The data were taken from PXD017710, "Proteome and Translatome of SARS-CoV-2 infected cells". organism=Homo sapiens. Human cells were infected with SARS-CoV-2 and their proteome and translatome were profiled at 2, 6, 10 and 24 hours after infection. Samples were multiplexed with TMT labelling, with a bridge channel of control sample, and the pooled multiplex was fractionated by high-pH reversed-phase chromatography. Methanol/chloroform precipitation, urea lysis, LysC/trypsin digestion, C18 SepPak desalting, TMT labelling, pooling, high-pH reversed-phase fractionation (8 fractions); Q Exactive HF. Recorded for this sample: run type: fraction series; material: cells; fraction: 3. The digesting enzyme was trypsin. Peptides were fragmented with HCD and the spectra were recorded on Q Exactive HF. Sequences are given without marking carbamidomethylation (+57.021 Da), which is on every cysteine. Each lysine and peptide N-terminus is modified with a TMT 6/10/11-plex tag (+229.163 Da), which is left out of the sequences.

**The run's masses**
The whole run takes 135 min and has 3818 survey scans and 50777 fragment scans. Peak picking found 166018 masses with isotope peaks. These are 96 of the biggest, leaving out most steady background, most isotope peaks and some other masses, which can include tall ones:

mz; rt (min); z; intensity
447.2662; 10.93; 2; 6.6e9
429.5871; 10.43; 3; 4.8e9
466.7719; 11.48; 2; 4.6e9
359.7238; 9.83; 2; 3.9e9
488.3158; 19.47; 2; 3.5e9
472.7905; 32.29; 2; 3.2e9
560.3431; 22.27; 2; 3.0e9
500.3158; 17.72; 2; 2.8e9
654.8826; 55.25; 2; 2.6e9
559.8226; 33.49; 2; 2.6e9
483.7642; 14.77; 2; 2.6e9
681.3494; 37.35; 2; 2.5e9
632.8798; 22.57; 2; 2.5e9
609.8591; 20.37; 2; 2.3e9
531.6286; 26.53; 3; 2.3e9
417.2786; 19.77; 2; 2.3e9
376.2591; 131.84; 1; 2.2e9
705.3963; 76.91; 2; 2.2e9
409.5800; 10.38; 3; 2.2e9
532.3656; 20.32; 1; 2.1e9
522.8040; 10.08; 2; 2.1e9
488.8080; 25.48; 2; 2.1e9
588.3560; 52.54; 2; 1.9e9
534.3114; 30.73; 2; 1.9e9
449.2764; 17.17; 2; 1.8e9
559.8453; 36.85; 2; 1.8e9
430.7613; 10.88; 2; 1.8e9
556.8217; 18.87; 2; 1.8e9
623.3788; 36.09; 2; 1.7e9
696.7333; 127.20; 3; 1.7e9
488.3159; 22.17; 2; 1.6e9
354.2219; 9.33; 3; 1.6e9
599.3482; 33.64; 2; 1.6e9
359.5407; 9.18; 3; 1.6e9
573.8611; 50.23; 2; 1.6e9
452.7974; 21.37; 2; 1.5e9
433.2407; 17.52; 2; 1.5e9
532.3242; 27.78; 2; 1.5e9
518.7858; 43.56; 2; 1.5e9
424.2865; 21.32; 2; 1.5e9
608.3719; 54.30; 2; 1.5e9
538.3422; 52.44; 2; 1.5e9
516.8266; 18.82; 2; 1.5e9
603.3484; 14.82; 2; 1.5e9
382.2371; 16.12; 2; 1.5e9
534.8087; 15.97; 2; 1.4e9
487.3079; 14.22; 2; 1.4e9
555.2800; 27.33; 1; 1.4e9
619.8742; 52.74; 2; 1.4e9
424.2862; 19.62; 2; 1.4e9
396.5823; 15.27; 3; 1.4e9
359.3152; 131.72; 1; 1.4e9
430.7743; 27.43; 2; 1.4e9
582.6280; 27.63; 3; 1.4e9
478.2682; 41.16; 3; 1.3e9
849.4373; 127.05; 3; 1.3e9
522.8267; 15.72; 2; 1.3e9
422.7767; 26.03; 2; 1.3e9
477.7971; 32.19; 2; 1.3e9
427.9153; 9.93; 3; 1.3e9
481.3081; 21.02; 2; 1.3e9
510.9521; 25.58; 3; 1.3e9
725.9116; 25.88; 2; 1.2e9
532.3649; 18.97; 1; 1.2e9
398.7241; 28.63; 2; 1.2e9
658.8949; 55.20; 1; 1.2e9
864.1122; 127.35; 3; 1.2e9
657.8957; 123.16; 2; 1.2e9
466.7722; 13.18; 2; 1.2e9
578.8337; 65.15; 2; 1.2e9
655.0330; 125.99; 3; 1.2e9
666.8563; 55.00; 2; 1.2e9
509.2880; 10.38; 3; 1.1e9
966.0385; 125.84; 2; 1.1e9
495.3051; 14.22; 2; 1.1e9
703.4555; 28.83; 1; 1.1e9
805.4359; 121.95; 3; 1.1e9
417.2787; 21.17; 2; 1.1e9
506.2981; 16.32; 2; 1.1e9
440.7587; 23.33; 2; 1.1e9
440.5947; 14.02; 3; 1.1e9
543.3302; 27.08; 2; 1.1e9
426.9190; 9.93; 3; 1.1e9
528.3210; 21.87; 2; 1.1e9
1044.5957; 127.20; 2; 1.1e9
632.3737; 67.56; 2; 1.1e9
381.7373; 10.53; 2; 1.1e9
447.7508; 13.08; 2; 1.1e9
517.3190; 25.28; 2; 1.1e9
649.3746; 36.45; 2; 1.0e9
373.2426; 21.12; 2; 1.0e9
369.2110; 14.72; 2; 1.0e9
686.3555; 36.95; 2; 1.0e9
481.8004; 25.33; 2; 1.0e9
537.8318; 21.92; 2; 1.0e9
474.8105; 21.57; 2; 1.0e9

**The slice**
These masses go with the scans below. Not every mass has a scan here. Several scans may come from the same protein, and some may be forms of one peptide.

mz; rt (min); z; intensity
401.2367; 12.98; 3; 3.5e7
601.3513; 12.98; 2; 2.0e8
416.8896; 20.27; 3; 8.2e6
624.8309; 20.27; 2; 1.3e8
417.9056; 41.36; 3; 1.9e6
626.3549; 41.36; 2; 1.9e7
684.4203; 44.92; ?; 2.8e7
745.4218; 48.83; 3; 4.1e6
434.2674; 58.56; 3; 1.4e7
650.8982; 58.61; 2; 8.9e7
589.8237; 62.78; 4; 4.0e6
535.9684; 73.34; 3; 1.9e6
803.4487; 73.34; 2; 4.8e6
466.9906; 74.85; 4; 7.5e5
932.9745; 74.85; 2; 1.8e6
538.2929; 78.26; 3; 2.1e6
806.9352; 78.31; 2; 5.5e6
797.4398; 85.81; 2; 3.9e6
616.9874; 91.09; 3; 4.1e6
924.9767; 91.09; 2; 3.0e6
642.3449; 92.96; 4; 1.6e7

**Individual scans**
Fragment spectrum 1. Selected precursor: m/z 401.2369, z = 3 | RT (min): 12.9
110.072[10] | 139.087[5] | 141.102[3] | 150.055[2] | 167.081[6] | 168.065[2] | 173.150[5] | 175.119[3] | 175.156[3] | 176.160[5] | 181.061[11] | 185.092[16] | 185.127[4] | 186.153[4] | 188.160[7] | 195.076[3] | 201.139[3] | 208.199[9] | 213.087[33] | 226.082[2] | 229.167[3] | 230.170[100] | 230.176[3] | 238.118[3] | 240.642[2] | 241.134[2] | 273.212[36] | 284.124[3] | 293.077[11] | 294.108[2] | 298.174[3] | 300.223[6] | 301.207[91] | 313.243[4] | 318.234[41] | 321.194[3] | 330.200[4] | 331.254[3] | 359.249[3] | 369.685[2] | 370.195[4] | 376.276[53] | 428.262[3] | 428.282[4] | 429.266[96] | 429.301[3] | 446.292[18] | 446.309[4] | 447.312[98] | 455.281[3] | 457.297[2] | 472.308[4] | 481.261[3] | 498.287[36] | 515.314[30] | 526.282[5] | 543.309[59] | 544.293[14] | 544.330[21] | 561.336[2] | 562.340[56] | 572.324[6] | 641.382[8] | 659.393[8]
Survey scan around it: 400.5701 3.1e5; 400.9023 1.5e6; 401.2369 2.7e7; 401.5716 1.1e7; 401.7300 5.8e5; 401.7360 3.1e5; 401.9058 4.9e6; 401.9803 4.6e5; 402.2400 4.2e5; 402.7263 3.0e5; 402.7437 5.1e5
Peptide candidates:
1. AQNPDAK (99%)
From: Transcription factor A, mitochondrial (TFAM, Q00059)
Peak labels:
110.072[10] [?] | 139.087[5] [?] | 141.102[3] [?] | 150.055[2] [?] | 167.081[6] [?] | 168.065[2] [?] | 173.150[5] [?] | 175.119[3] [?] | 175.156[3] [?] | 176.160[5] [?] | 181.061[11] [?] | 185.092[16] [internal-PD-CO] | 185.127[4] [?] | 186.153[4] [?] | 188.160[7] [?] | 195.076[3] [?] | 201.139[3] [?] | 208.199[9] [?] | 213.087[33] [internal-PD] | 226.082[2] [?] | 229.167[3] [?] | 230.170[100] [intact tag] | 230.176[3] [?] | 238.118[3] [?] | 240.642[2] [?] | 241.134[2] [?] | 273.212[36] [a1] | 284.124[3] [internal-PDA] | 293.077[11] [?] | 294.108[2] [?] | 298.174[3] [?] | 300.223[6] [?] | 301.207[91] [b1] | 313.243[4] [?] | 318.234[41] [?] | 321.194[3] [y4-H2O++] | 330.200[4] [y4++] | 331.254[3] [?] | 359.249[3] [y1-NH3] | 369.685[2] [?] | 370.195[4] [?] | 376.276[53] [y1] | 428.262[3] [?] | 428.282[4] [?] | 429.266[96] [b2] | 429.301[3] [y2-H2O] | 446.292[18] [?] | 446.309[4] [?] | 447.312[98] [y2] | 455.281[3] [?] | 457.297[2] [?] | 472.308[4] [?] | 481.261[3] [?] | 498.287[36] [?] | 515.314[30] [a3] | 526.282[5] [b3-NH3] | 543.309[59] [b3] | 544.293[14] [?] | 544.330[21] [y3-H2O] | 561.336[2] [?] | 562.340[56] [y3] | 572.324[6] [?] | 641.382[8] [y4-H2O] | 659.393[8] [y4]

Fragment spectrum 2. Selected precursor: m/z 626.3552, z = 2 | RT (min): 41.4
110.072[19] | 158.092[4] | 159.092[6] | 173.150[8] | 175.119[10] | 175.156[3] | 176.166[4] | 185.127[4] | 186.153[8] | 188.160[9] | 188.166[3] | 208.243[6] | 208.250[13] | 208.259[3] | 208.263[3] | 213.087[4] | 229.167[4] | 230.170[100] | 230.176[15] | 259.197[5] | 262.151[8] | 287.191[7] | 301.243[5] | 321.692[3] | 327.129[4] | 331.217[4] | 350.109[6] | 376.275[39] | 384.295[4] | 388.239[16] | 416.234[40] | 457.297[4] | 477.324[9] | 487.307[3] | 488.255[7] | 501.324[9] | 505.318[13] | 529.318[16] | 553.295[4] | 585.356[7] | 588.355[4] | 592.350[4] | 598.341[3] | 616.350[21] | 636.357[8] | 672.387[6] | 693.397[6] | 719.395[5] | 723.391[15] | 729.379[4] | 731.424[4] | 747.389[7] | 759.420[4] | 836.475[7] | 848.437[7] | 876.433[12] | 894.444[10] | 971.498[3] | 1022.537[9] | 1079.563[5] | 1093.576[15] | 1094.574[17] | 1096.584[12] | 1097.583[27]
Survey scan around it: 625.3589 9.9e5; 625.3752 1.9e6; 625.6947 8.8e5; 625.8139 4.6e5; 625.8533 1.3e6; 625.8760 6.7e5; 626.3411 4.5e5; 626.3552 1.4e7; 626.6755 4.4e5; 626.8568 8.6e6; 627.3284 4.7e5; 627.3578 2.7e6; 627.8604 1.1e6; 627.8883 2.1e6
Peptide candidates:
1. GEISMEK (99%)
From: Microfibrillar-associated protein 1 (MFAP1, P55081)
Peak labels:
110.072[19] [?] | 158.092[4] [?] | 159.092[6] [?] | 173.150[8] [?] | 175.119[10] [?] | 175.156[3] [?] | 176.166[4] [?] | 185.127[4] [?] | 186.153[8] [?] | 188.160[9] [?] | 188.166[3] [?] | 208.243[6] [?] | 208.250[13] [?] | 208.259[3] [?] | 208.263[3] [?] | 213.087[4] [?] | 229.167[4] [?] | 230.170[100] [intact tag] | 230.176[15] [?] | 259.197[5] [a1] | 262.151[8] [?] | 287.191[7] [b1] | 301.243[5] [?] | 321.692[3] [?] | 327.129[4] [?] | 331.217[4] [?] | 350.109[6] [?] | 376.275[39] [y1] | 384.295[4] [?] | 388.239[16] [a2] | 416.234[40] [b2] | 457.297[4] [?] | 477.324[9] [?] | 487.307[3] [y2-H2O] | 488.255[7] [?] | 501.324[9] [a3] | 505.318[13] [y2] | 529.318[16] [b3] | 553.295[4] [?] | 585.356[7] [?] | 588.355[4] [a4] | 592.350[4] [?] | 598.341[3] [b4-H2O] | 616.350[21] [b4] | 636.357[8] [y3] | 672.387[6] [?] | 693.397[6] [?] | 719.395[5] [a5] | 723.391[15] [y4] | 729.379[4] [b5-H2O] | 731.424[4] [?] | 747.389[7] [b5] | 759.420[4] [?] | 836.475[7] [y5] | 848.437[7] [a6] | 876.433[12] [b6] | 894.444[10] [?] | 971.498[3] [?] | 1022.537[9] [?] | 1079.563[5] [?] | 1093.576[15] [?] | 1094.574[17] [?] | 1096.584[12] [?] | 1097.583[27] [?]

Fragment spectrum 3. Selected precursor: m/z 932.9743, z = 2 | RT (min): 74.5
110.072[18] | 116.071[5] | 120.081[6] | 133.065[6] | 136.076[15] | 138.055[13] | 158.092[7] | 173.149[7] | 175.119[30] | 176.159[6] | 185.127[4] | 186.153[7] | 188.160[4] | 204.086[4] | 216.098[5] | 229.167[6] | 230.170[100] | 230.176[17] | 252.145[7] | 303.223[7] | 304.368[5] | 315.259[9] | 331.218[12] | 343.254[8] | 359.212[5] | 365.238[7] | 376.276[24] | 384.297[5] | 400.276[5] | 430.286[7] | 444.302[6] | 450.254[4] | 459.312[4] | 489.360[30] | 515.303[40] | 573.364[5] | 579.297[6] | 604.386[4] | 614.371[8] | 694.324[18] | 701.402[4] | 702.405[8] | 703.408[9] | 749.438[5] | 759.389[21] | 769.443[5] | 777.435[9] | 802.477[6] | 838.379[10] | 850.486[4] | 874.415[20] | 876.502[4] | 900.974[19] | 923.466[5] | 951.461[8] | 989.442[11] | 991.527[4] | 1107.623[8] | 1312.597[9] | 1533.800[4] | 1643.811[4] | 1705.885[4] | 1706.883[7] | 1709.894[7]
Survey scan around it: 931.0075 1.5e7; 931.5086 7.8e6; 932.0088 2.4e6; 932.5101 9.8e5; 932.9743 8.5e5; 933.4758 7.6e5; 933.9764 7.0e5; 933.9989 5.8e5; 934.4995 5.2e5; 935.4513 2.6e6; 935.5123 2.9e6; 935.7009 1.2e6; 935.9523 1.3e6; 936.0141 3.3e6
Peptide candidates:
1. YGEDSGLM[+15.9949]YDLK (99%)
From: Histidine--tRNA ligase, mitochondrial (HARS2, P49590)
Peak labels:
110.072[18] [?] | 116.071[5] [?] | 120.081[6] [?] | 133.065[6] [?] | 136.076[15] [Y immonium] | 138.055[13] [?] | 158.092[7] [?] | 173.149[7] [?] | 175.119[30] [?] | 176.159[6] [?] | 185.127[4] [?] | 186.153[7] [?] | 188.160[4] [?] | 204.086[4] [?] | 216.098[5] [?] | 229.167[6] [?] | 230.170[100] [intact tag] | 230.176[17] [?] | 252.145[7] [?] | 303.223[7] [?] | 304.368[5] [?] | 315.259[9] [?] | 331.218[12] [?] | 343.254[8] [?] | 359.212[5] [?] | 365.238[7] [a1] | 376.276[24] [y1] | 384.297[5] [?] | 400.276[5] [?] | 430.286[7] [?] | 444.302[6] [?] | 450.254[4] [b2] | 459.312[4] [?] | 489.360[30] [y2] | 515.303[40] [?] | 573.364[5] [?] | 579.297[6] [b3] | 604.386[4] [y3] | 614.371[8] [?] | 694.324[18] [b4] | 701.402[4] [?] | 702.405[8] [?] | 703.408[9] [?] | 749.438[5] [y4-H2O] | 759.389[21] [?] | 769.443[5] [?] | 777.435[9] [?] | 802.477[6] [?] | 838.379[10] [b6] | 850.486[4] [y5-CH4SO] | 874.415[20] [?] | 876.502[4] [?] | 900.974[19] [prec-CH4SO++] | 923.466[5] [a7] | 951.461[8] [b7] | 989.442[11] [?] | 991.527[4] [?] | 1107.623[8] [y8-CH4SO] | 1312.597[9] [b10-CH4SO] | 1533.800[4] [?] | 1643.811[4] [?] | 1705.885[4] [?] | 1706.883[7] [?] | 1709.894[7] [?]

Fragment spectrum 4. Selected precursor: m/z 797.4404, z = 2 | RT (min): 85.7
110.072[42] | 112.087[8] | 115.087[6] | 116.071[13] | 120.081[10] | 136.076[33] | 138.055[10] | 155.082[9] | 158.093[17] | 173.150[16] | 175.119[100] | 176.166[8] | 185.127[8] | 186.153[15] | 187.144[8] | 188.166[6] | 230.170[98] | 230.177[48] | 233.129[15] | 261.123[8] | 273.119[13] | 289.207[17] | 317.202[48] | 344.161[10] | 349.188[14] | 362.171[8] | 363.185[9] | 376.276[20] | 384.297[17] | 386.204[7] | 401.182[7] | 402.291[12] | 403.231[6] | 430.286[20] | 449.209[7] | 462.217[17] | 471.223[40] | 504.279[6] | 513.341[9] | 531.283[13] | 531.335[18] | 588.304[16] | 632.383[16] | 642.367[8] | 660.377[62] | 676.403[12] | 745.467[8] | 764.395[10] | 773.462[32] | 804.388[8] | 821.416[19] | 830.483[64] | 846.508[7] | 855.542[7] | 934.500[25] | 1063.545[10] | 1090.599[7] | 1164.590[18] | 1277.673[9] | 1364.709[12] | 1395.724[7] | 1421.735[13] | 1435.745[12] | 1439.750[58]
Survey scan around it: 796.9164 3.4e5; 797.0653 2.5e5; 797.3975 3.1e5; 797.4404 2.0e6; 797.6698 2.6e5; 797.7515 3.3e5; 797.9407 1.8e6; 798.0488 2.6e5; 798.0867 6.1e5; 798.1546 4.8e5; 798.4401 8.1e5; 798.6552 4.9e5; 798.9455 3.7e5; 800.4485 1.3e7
Peptide candidates:
1. SITELGPYTLDR (99%)
From: Mucin-16 (MUC16, Q8WXI7)
Peak labels:
110.072[42] [?] | 112.087[8] [R-NH3 immonium] | 115.087[6] [?] | 116.071[13] [?] | 120.081[10] [?] | 136.076[33] [Y immonium] | 138.055[10] [?] | 155.082[9] [internal-GP] | 158.093[17] [y1-NH3] | 173.150[16] [?] | 175.119[100] [y1] | 176.166[8] [?] | 185.127[8] [?] | 186.153[15] [?] | 187.144[8] [?] | 188.166[6] [?] | 230.170[98] [intact tag] | 230.177[48] [?] | 233.129[15] [internal-PY-CO] | 261.123[8] [internal-PY] | 273.119[13] [y2-NH3] | 289.207[17] [a1] | 317.202[48] [b1] | 344.161[10] [internal-PYT-H2O] | 349.188[14] [?] | 362.171[8] [internal-PYT] | 363.185[9] [?] | 376.276[20] [?] | 384.297[17] [?] | 386.204[7] [y3-NH3] | 401.182[7] [?] | 402.291[12] [a2] | 403.231[6] [y3] | 430.286[20] [b2] | 449.209[7] [?] | 462.217[17] [?] | 471.223[40] [?] | 504.279[6] [y4] | 513.341[9] [?] | 531.283[13] [?] | 531.335[18] [b3] | 588.304[16] [?] | 632.383[16] [a4] | 642.367[8] [b4-H2O] | 660.377[62] [b4] | 676.403[12] [?] | 745.467[8] [a5] | 764.395[10] [y6] | 773.462[32] [b5] | 804.388[8] [y7-NH3] | 821.416[19] [y7] | 830.483[64] [b6] | 846.508[7] [?] | 855.542[7] [?] | 934.500[25] [y8] | 1063.545[10] [y9] | 1090.599[7] [b8] | 1164.590[18] [y10] | 1277.673[9] [y11] | 1364.709[12] [?] | 1395.724[7] [?] | 1421.735[13] [?] | 1435.745[12] [?] | 1439.750[58] [?]

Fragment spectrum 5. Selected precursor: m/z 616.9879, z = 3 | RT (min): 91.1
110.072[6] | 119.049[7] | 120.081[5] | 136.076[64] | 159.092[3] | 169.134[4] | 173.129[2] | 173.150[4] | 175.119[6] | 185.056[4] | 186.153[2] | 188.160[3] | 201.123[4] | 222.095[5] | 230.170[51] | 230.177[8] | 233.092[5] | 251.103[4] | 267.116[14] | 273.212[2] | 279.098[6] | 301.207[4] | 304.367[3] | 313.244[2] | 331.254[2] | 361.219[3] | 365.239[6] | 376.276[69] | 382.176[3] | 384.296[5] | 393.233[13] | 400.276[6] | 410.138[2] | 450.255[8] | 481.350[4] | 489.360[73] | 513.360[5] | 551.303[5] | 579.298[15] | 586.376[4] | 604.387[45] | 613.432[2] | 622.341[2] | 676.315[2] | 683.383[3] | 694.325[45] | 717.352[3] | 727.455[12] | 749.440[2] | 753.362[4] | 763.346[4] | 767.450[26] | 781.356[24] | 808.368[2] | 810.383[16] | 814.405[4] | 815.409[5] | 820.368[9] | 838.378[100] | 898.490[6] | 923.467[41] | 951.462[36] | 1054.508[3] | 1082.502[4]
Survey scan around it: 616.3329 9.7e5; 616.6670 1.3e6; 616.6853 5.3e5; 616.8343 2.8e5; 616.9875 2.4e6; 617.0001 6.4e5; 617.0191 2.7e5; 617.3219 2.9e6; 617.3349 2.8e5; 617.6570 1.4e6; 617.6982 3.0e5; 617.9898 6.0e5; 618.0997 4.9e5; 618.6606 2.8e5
Against scan 3, this peptide measures about 15.99 Da lighter. The peaks in common include that scan's b2, b3, b4, b6, b7, y1, y2 and y3.
Peptide candidates:
1. YGEDSGLMYDLK (99%)
From: Histidine--tRNA ligase, mitochondrial (HARS2, P49590)
Peak labels:
110.072[6] [?] | 119.049[7] [?] | 120.081[5] [?] | 136.076[64] [Y immonium] | 159.092[3] [?] | 169.134[4] [?] | 173.129[2] [?] | 173.150[4] [?] | 175.119[6] [?] | 185.056[4] [?] | 186.153[2] [?] | 188.160[3] [?] | 201.123[4] [?] | 222.095[5] [?] | 230.170[51] [intact tag] | 230.177[8] [?] | 233.092[5] [?] | 251.103[4] [internal-YD-CO] | 267.116[14] [?] | 273.212[2] [?] | 279.098[6] [internal-YD] | 301.207[4] [?] | 304.367[3] [?] | 313.244[2] [?] | 331.254[2] [?] | 361.219[3] [?] | 365.239[6] [a1] | 376.276[69] [y1] | 382.176[3] [?] | 384.296[5] [?] | 393.233[13] [b1] | 400.276[6] [?] | 410.138[2] [internal-MYD] | 450.255[8] [b2] | 481.350[4] [?] | 489.360[73] [y2] | 513.360[5] [?] | 551.303[5] [a3] | 579.298[15] [b3] | 586.376[4] [y3-H2O] | 604.387[45] [y3] | 613.432[2] [?] | 622.341[2] [?] | 676.315[2] [b4-H2O] | 683.383[3] [?] | 694.325[45] [b4] | 717.352[3] [?] | 727.455[12] [?] | 749.440[2] [y4-H2O] | 753.362[4] [a5] | 763.346[4] [b5-H2O] | 767.450[26] [y4] | 781.356[24] [b5] | 808.368[2] [?] | 810.383[16] [a6] | 814.405[4] [?] | 815.409[5] [?] | 820.368[9] [b6-H2O] | 838.378[100] [b6] | 898.490[6] [y5] | 923.467[41] [a7] | 951.462[36] [b7] | 1054.508[3] [a8] | 1082.502[4] [b8]

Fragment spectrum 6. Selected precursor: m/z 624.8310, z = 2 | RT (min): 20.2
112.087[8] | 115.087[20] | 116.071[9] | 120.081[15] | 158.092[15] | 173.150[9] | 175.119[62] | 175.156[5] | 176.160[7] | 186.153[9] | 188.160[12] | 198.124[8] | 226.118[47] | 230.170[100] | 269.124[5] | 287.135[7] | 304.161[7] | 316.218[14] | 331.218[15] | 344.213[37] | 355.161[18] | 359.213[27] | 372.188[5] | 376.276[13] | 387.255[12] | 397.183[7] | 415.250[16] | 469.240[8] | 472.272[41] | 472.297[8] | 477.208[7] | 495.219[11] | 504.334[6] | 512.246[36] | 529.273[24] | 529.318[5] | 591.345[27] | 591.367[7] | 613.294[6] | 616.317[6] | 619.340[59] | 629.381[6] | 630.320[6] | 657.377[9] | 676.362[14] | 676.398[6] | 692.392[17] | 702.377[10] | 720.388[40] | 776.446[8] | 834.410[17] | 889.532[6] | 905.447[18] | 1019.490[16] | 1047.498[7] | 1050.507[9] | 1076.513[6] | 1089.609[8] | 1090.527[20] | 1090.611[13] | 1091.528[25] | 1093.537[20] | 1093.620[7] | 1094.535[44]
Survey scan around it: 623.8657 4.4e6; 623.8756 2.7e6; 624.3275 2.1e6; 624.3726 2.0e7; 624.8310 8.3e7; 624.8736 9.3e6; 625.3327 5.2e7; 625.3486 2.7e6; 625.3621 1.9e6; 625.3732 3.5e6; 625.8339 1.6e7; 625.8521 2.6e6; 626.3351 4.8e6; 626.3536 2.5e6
Peptide candidates:
1. NAGFTPQER (99%)
From: DNA repair nuclease/redox regulator APEX1 (APEX1, P27695)
Peak labels:
112.087[8] [R-NH3 immonium] | 115.087[20] [?] | 116.071[9] [?] | 120.081[15] [F immonium] | 158.092[15] [y1-NH3] | 173.150[9] [?] | 175.119[62] [y1] | 175.156[5] [?] | 176.160[7] [?] | 186.153[9] [?] | 188.160[12] [?] | 198.124[8] [internal-PQ-CO] | 226.118[47] [internal-PQ] | 230.170[100] [intact tag] | 269.124[5] [?] | 287.135[7] [y2-NH3] | 304.161[7] [y2] | 316.218[14] [a1] | 331.218[15] [?] | 344.213[37] [b1] | 355.161[18] [internal-PQE] | 359.213[27] [?] | 372.188[5] [?] | 376.276[13] [?] | 387.255[12] [a2] | 397.183[7] [?] | 415.250[16] [b2] | 469.240[8] [?] | 472.272[41] [b3] | 472.297[8] [?] | 477.208[7] [?] | 495.219[11] [?] | 504.334[6] [?] | 512.246[36] [y4-NH3] | 529.273[24] [y4] | 529.318[5] [?] | 591.345[27] [a4] | 591.367[7] [?] | 613.294[6] [y5-NH3] | 616.317[6] [prec-NH3++] | 619.340[59] [b4] | 629.381[6] [?] | 630.320[6] [y5] | 657.377[9] [?] | 676.362[14] [?] | 676.398[6] [?] | 692.392[17] [a5] | 702.377[10] [b5-H2O] | 720.388[40] [b5] | 776.446[8] [?] | 834.410[17] [y7] | 889.532[6] [?] | 905.447[18] [y8] | 1019.490[16] [?] | 1047.498[7] [?] | 1050.507[9] [?] | 1076.513[6] [?] | 1089.609[8] [?] | 1090.527[20] [?] | 1090.611[13] [?] | 1091.528[25] [?] | 1093.537[20] [?] | 1093.620[7] [?] | 1094.535[44] [?]
Probably mixed in: ELGQSQK, charge 2, m/z 624.37; its peaks: 376.276 = y1, 472.297 = b2, 504.334 = y2, 529.318 = b3, 591.367 = y3, 657.377 = b4, 776.446 = y5, 889.532 = y6

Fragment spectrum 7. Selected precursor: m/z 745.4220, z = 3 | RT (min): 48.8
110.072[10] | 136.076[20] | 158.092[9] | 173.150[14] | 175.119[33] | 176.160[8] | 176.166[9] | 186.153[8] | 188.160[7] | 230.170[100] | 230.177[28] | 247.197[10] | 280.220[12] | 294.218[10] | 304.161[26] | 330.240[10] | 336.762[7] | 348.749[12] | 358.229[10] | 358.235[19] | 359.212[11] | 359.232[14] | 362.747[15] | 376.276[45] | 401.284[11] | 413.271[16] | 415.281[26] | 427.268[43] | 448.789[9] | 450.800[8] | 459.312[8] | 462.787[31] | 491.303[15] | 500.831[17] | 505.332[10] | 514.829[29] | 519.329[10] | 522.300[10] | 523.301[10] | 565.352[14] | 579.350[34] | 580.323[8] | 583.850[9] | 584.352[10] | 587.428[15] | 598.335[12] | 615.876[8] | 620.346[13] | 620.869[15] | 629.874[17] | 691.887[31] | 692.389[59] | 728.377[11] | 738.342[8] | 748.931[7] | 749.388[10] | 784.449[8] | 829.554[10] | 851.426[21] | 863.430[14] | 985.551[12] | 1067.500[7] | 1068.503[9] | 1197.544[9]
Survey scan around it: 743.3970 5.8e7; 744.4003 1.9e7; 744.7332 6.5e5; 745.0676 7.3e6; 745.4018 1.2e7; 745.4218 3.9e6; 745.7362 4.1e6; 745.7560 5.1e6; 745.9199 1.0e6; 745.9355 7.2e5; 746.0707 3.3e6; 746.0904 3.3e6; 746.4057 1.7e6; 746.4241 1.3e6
Peptide candidates:
1. KLEAQETLNEEDK (99%)
From: Bromodomain adjacent to zinc finger domain protein 2A (BAZ2A, Q9UIF9)
Peak labels:
110.072[10] [?] | 136.076[20] [?] | 158.092[9] [?] | 173.150[14] [?] | 175.119[33] [?] | 176.160[8] [?] | 176.166[9] [?] | 186.153[8] [?] | 188.160[7] [?] | 230.170[100] [intact tag] | 230.177[28] [?] | 247.197[10] [?] | 280.220[12] [?] | 294.218[10] [b1++] | 304.161[26] [?] | 330.240[10] [?] | 336.762[7] [?] | 348.749[12] [?] | 358.229[10] [?] | 358.235[19] [?] | 359.212[11] [?] | 359.232[14] [?] | 362.747[15] [?] | 376.276[45] [y1] | 401.284[11] [?] | 413.271[16] [?] | 415.281[26] [b3++] | 427.268[43] [?] | 448.789[9] [?] | 450.800[8] [b4++] | 459.312[8] [?] | 462.787[31] [?] | 491.303[15] [y2] | 500.831[17] [?] | 505.332[10] [?] | 514.829[29] [b5++] | 519.329[10] [?] | 522.300[10] [?] | 523.301[10] [?] | 565.352[14] [?] | 579.350[34] [b6++] | 580.323[8] [?] | 583.850[9] [?] | 584.352[10] [?] | 587.428[15] [b1] | 598.335[12] [?] | 615.876[8] [?] | 620.346[13] [y3] | 620.869[15] [b7-H2O++] | 629.874[17] [b7++] | 691.887[31] [?] | 692.389[59] [?] | 728.377[11] [?] | 738.342[8] [?] | 748.931[7] [?] | 749.388[10] [y4] | 784.449[8] [?] | 829.554[10] [b3] | 851.426[21] [?] | 863.430[14] [y5] | 985.551[12] [?] | 1067.500[7] [?] | 1068.503[9] [?] | 1197.544[9] [?]

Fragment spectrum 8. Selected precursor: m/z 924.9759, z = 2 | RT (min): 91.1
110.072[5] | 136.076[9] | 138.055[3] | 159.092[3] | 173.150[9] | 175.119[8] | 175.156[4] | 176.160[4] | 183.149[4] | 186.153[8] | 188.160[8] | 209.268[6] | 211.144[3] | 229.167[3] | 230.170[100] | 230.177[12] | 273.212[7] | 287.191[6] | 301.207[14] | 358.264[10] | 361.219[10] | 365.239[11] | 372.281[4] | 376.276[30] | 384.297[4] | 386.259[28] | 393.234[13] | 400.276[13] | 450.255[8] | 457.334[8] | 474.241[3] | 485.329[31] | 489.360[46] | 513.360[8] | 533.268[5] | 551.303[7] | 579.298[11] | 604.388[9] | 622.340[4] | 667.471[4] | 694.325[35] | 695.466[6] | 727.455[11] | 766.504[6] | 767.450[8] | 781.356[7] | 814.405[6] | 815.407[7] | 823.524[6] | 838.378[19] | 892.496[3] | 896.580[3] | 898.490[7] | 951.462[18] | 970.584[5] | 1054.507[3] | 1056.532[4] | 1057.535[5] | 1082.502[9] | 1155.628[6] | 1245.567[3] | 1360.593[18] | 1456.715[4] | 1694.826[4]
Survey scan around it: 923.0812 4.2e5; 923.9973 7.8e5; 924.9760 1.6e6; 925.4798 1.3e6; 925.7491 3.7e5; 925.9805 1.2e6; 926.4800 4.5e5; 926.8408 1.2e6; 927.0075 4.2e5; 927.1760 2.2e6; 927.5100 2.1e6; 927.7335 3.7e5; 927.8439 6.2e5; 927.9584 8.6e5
The same neutral mass as scan 5, in a different charge state and at about the same time. Shared peaks include scan 5's b6, b7, b8, y1, y2, y3, y4 and y5.
Peptide candidates:
1. YGEDSGLMYDLK (99%)
From: Histidine--tRNA ligase, mitochondrial (HARS2, P49590)
Peak labels:
110.072[5] [?] | 136.076[9] [Y immonium] | 138.055[3] [?] | 159.092[3] [?] | 173.150[9] [?] | 175.119[8] [?] | 175.156[4] [?] | 176.160[4] [?] | 183.149[4] [?] | 186.153[8] [?] | 188.160[8] [?] | 209.268[6] [?] | 211.144[3] [?] | 229.167[3] [?] | 230.170[100] [intact tag] | 230.177[12] [?] | 273.212[7] [?] | 287.191[6] [?] | 301.207[14] [?] | 358.264[10] [y1-H2O] | 361.219[10] [?] | 365.239[11] [a1] | 372.281[4] [?] | 376.276[30] [y1] | 384.297[4] [?] | 386.259[28] [?] | 393.234[13] [b1] | 400.276[13] [?] | 450.255[8] [b2] | 457.334[8] [?] | 474.241[3] [?] | 485.329[31] [?] | 489.360[46] [y2] | 513.360[8] [?] | 533.268[5] [?] | 551.303[7] [a3] | 579.298[11] [b3] | 604.388[9] [y3] | 622.340[4] [?] | 667.471[4] [?] | 694.325[35] [b4] | 695.466[6] [?] | 727.455[11] [?] | 766.504[6] [?] | 767.450[8] [y4] | 781.356[7] [b5] | 814.405[6] [?] | 815.407[7] [?] | 823.524[6] [?] | 838.378[19] [b6] | 892.496[3] [?] | 896.580[3] [?] | 898.490[7] [y5] | 951.462[18] [b7] | 970.584[5] [?] | 1054.507[3] [a8] | 1056.532[4] [?] | 1057.535[5] [?] | 1082.502[9] [b8] | 1155.628[6] [y8] | 1245.567[3] [b9] | 1360.593[18] [b10] | 1456.715[4] [y11] | 1694.826[4] [?]

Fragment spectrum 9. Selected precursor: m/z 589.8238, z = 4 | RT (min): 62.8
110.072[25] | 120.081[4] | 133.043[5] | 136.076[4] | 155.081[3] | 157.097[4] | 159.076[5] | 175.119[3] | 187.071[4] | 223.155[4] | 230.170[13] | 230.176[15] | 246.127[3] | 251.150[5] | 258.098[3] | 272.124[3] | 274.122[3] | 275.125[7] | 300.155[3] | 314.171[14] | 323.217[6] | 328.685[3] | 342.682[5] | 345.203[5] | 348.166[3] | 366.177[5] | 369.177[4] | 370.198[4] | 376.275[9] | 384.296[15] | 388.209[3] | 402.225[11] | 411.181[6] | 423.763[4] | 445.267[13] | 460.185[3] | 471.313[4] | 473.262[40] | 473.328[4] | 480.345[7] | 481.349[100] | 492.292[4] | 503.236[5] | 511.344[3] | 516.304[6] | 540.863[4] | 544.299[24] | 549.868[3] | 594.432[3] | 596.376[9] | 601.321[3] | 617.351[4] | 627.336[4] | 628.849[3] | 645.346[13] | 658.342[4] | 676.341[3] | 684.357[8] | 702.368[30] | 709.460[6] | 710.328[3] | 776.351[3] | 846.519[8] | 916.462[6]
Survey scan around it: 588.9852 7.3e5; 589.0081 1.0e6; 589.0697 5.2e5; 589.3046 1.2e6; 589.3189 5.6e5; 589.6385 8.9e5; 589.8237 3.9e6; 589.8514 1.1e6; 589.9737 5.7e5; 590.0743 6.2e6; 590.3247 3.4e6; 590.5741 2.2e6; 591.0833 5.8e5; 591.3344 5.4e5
Peptide candidates:
1. DGAATGVDAICTHRLDPK picked at isotope +1 (90%)
From: Mucin-16 (MUC16, Q8WXI7)
Peak labels:
110.072[25] [H immonium] | 120.081[4] [?] | 133.043[5] [C(cam) immonium] | 136.076[4] [?] | 155.081[3] [?] | 157.097[4] [?] | 159.076[5] [?] | 175.119[3] [?] | 187.071[4] [?] | 223.155[4] [?] | 230.170[13] [intact tag] | 230.176[15] [?] | 246.127[3] [?] | 251.150[5] [?] | 258.098[3] [?] | 272.124[3] [internal-GVD] | 274.122[3] [?] | 275.125[7] [?] | 300.155[3] [internal-DAI] | 314.171[14] [?] | 323.217[6] [?] | 328.685[3] [?] | 342.682[5] [?] | 345.203[5] [b1] | 348.166[3] [?] | 366.177[5] [?] | 369.177[4] [?] | 370.198[4] [?] | 376.275[9] [y1] | 384.296[15] [?] | 388.209[3] [?] | 402.225[11] [b2] | 411.181[6] [?] | 423.763[4] [?] | 445.267[13] [a3] | 460.185[3] [?] | 471.313[4] [?] | 473.262[40] [b3] | 473.328[4] [y2] | 480.345[7] [?] | 481.349[100] [?] | 492.292[4] [?] | 503.236[5] [?] | 511.344[3] [?] | 516.304[6] [a4] | 540.863[4] [?] | 544.299[24] [b4] | 549.868[3] [?] | 594.432[3] [?] | 596.376[9] [?] | 601.321[3] [?] | 617.351[4] [a5] | 627.336[4] [b5-H2O] | 628.849[3] [?] | 645.346[13] [b5] | 658.342[4] [?] | 676.341[3] [?] | 684.357[8] [b6-H2O] | 702.368[30] [b6] | 709.460[6] [?] | 710.328[3] [?] | 776.351[3] [?] | 846.519[8] [?] | 916.462[6] [b8]

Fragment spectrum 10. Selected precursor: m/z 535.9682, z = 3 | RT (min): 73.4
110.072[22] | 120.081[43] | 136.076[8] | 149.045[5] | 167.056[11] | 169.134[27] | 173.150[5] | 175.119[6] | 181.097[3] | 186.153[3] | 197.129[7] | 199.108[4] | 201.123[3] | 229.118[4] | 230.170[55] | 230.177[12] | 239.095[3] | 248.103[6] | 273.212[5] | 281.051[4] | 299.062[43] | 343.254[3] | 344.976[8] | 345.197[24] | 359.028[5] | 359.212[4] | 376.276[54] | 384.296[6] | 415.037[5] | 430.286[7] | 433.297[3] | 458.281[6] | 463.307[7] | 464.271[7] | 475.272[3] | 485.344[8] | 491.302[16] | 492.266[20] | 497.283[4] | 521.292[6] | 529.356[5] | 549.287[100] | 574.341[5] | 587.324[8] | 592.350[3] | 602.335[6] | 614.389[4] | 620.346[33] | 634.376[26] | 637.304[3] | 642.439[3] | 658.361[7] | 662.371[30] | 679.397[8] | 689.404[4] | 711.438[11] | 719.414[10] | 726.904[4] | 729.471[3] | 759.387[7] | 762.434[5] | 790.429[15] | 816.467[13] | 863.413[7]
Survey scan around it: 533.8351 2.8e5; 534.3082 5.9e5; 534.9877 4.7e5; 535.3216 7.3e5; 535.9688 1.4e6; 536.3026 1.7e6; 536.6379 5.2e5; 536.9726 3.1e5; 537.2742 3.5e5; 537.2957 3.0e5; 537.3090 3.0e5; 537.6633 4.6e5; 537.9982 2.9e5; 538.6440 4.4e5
Peptide candidates:
1. DFGIQPVEDK (99%)
From: Ataxin-7-like protein 3B (ATXN7L3B, Q96GX2)
Peak labels:
110.072[22] [?] | 120.081[43] [F immonium] | 136.076[8] [?] | 149.045[5] [?] | 167.056[11] [?] | 169.134[27] [internal-PV-CO] | 173.150[5] [?] | 175.119[6] [?] | 181.097[3] [?] | 186.153[3] [?] | 197.129[7] [internal-PV] | 199.108[4] [?] | 201.123[3] [internal-VE-CO] | 229.118[4] [internal-VE] | 230.170[55] [intact tag] | 230.177[12] [?] | 239.095[3] [?] | 248.103[6] [?] | 273.212[5] [?] | 281.051[4] [?] | 299.062[43] [?] | 343.254[3] [?] | 344.976[8] [?] | 345.197[24] [b1] | 359.028[5] [?] | 359.212[4] [?] | 376.276[54] [y1] | 384.296[6] [?] | 415.037[5] [?] | 430.286[7] [?] | 433.297[3] [?] | 458.281[6] [?] | 463.307[7] [?] | 464.271[7] [a2] | 475.272[3] [?] | 485.344[8] [?] | 491.302[16] [y2] | 492.266[20] [b2] | 497.283[4] [?] | 521.292[6] [a3] | 529.356[5] [?] | 549.287[100] [b3] | 574.341[5] [?] | 587.324[8] [?] | 592.350[3] [?] | 602.335[6] [y3-H2O] | 614.389[4] [?] | 620.346[33] [y3] | 634.376[26] [a4] | 637.304[3] [?] | 642.439[3] [?] | 658.361[7] [?] | 662.371[30] [b4] | 679.397[8] [?] | 689.404[4] [?] | 711.438[11] [?] | 719.414[10] [y4] | 726.904[4] [?] | 729.471[3] [?] | 759.387[7] [?] | 762.434[5] [a5] | 790.429[15] [b5] | 816.467[13] [y5] | 863.413[7] [?]

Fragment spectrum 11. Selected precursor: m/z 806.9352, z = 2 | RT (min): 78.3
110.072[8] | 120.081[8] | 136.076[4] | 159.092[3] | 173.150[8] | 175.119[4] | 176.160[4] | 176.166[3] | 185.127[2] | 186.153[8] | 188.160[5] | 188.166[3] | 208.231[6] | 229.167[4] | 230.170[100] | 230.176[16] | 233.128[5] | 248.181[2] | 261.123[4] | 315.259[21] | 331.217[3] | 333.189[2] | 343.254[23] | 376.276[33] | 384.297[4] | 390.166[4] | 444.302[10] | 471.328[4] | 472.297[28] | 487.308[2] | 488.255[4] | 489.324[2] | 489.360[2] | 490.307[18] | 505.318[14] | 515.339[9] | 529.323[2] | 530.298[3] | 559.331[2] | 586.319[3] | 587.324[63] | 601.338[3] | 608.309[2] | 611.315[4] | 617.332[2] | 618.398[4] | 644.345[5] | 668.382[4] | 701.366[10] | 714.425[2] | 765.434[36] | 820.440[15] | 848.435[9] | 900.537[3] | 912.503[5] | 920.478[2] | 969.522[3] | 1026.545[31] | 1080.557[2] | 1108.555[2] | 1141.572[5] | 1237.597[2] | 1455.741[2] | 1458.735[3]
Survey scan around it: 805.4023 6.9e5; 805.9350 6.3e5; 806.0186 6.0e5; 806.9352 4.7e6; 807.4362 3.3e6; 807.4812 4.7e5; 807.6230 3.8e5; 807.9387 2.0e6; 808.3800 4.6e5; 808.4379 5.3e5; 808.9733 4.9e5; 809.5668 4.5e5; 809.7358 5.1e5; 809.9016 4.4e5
Peptide candidates:
1. LEN[+0.9840]GGFPYEK (99%)
From: Migration and invasion enhancer 1 (MIEN1, Q9BRT3)
Peak labels:
110.072[8] [?] | 120.081[8] [F immonium] | 136.076[4] [Y immonium] | 159.092[3] [?] | 173.150[8] [?] | 175.119[4] [?] | 176.160[4] [?] | 176.166[3] [?] | 185.127[2] [?] | 186.153[8] [?] | 188.160[5] [?] | 188.166[3] [?] | 208.231[6] [?] | 229.167[4] [?] | 230.170[100] [intact tag] | 230.176[16] [?] | 233.128[5] [internal-PY-CO] | 248.181[2] [?] | 261.123[4] [internal-PY] | 315.259[21] [a1] | 331.217[3] [?] | 333.189[2] [?] | 343.254[23] [b1] | 376.276[33] [y1] | 384.297[4] [?] | 390.166[4] [internal-PYE] | 444.302[10] [a2] | 471.328[4] [?] | 472.297[28] [b2] | 487.308[2] [y2-H2O] | 488.255[4] [?] | 489.324[2] [?] | 489.360[2] [?] | 490.307[18] [?] | 505.318[14] [y2] | 515.339[9] [?] | 529.323[2] [?] | 530.298[3] [?] | 559.331[2] [a3] | 586.319[3] [?] | 587.324[63] [b3] | 601.338[3] [?] | 608.309[2] [?] | 611.315[4] [?] | 617.332[2] [?] | 618.398[4] [?] | 644.345[5] [b4] | 668.382[4] [y3] | 701.366[10] [b5] | 714.425[2] [?] | 765.434[36] [y4] | 820.440[15] [a6] | 848.435[9] [b6] | 900.537[3] [?] | 912.503[5] [y5] | 920.478[2] [?] | 969.522[3] [y6] | 1026.545[31] [y7] | 1080.557[2] [a8] | 1108.555[2] [b8] | 1141.572[5] [y8] | 1237.597[2] [b9] | 1455.741[2] [?] | 1458.735[3] [?]

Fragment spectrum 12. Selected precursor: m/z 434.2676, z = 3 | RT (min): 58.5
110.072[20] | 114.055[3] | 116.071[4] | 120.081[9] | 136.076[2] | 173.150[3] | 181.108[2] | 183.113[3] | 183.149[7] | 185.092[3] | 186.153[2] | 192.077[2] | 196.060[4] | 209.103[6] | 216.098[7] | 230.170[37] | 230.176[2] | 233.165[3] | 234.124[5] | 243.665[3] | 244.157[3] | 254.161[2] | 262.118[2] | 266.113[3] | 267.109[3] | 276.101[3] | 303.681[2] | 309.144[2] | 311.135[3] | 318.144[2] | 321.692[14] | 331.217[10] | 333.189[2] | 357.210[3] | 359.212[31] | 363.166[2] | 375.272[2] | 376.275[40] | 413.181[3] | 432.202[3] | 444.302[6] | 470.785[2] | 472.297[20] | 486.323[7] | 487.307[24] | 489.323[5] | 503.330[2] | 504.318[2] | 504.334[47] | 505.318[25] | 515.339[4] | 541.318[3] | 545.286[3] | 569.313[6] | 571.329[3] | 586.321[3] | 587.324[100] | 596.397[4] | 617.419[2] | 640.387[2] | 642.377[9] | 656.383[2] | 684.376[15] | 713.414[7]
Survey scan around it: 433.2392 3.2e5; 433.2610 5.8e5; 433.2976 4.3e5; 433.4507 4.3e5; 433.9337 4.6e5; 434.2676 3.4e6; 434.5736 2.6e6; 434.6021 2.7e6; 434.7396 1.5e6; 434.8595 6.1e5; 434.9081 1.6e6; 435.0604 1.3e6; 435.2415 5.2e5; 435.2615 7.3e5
Peptide candidates:
1. ELDPIQK (99%)
From: ATP synthase peripheral stalk subunit F6, mitochondrial (ATP5PF, P18859)
Peak labels:
110.072[20] [?] | 114.055[3] [?] | 116.071[4] [?] | 120.081[9] [?] | 136.076[2] [?] | 173.150[3] [?] | 181.108[2] [?] | 183.113[3] [?] | 183.149[7] [?] | 185.092[3] [?] | 186.153[2] [?] | 192.077[2] [?] | 196.060[4] [?] | 209.103[6] [?] | 216.098[7] [?] | 230.170[37] [intact tag] | 230.176[2] [?] | 233.165[3] [?] | 234.124[5] [?] | 243.665[3] [?] | 244.157[3] [y2-NH3++] | 254.161[2] [?] | 262.118[2] [?] | 266.113[3] [?] | 267.109[3] [?] | 276.101[3] [?] | 303.681[2] [?] | 309.144[2] [?] | 311.135[3] [?] | 318.144[2] [?] | 321.692[14] [?] | 331.217[10] [a1] | 333.189[2] [?] | 357.210[3] [?] | 359.212[31] [b1] | 363.166[2] [?] | 375.272[2] [?] | 376.275[40] [y1] | 413.181[3] [?] | 432.202[3] [?] | 444.302[6] [a2] | 470.785[2] [?] | 472.297[20] [b2] | 486.323[7] [y2-H2O] | 487.307[24] [y2-NH3] | 489.323[5] [?] | 503.330[2] [?] | 504.318[2] [?] | 504.334[47] [y2] | 505.318[25] [?] | 515.339[4] [?] | 541.318[3] [?] | 545.286[3] [?] | 569.313[6] [b3-H2O] | 571.329[3] [?] | 586.321[3] [?] | 587.324[100] [b3] | 596.397[4] [?] | 617.419[2] [y3] | 640.387[2] [?] | 642.377[9] [?] | 656.383[2] [a4] | 684.376[15] [b4] | 713.414[7] [?]

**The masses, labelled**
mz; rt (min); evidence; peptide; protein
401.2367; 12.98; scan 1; AQNPDAK; TFAM
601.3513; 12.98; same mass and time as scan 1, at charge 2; AQNPDAK; TFAM
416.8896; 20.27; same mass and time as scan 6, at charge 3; NAGFTPQER; APEX1
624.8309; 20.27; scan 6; NAGFTPQER; APEX1
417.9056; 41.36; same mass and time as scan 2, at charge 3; GEISMEK; MFAP1
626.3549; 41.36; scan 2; GEISMEK; MFAP1
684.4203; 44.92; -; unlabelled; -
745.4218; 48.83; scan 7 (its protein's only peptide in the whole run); KLEAQETLNEEDK; BAZ2A (rests on one peptide)
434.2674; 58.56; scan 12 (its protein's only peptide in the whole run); ELDPIQK; ATP5PF (rests on one peptide)
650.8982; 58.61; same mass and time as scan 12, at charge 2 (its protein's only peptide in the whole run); ELDPIQK; ATP5PF (rests on one peptide)
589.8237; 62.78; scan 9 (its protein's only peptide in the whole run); DGAATGVDAICTHRLDPK picked at isotope +1; MUC16 (rests on one peptide)
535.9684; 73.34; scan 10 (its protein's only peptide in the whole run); DFGIQPVEDK; ATXN7L3B (rests on one peptide)
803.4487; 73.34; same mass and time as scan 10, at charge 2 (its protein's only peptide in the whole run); DFGIQPVEDK; ATXN7L3B (rests on one peptide)
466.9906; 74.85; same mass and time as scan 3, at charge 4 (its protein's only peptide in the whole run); YGEDSGLM[+15.9949]YDLK; HARS2 (rests on one peptide)
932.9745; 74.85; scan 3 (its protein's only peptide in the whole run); YGEDSGLM[+15.9949]YDLK; HARS2 (rests on one peptide)
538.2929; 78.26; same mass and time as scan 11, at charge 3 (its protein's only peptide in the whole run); LEN[+0.9840]GGFPYEK; MIEN1 (rests on one peptide)
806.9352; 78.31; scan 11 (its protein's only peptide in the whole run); LEN[+0.9840]GGFPYEK; MIEN1 (rests on one peptide)
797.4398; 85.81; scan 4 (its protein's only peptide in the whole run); SITELGPYTLDR; MUC16 (rests on one peptide)
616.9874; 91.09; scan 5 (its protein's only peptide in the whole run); YGEDSGLMYDLK; HARS2 (rests on one peptide)
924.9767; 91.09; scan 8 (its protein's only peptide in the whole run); YGEDSGLMYDLK; HARS2 (rests on one peptide)
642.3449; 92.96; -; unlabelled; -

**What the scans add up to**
- Scans 4 and 9: 2 peptides of Mucin-16 (MUC16, Q8WXI7). These scans cover residues 12292-12309 and 13265-13276 of its 14507 residues.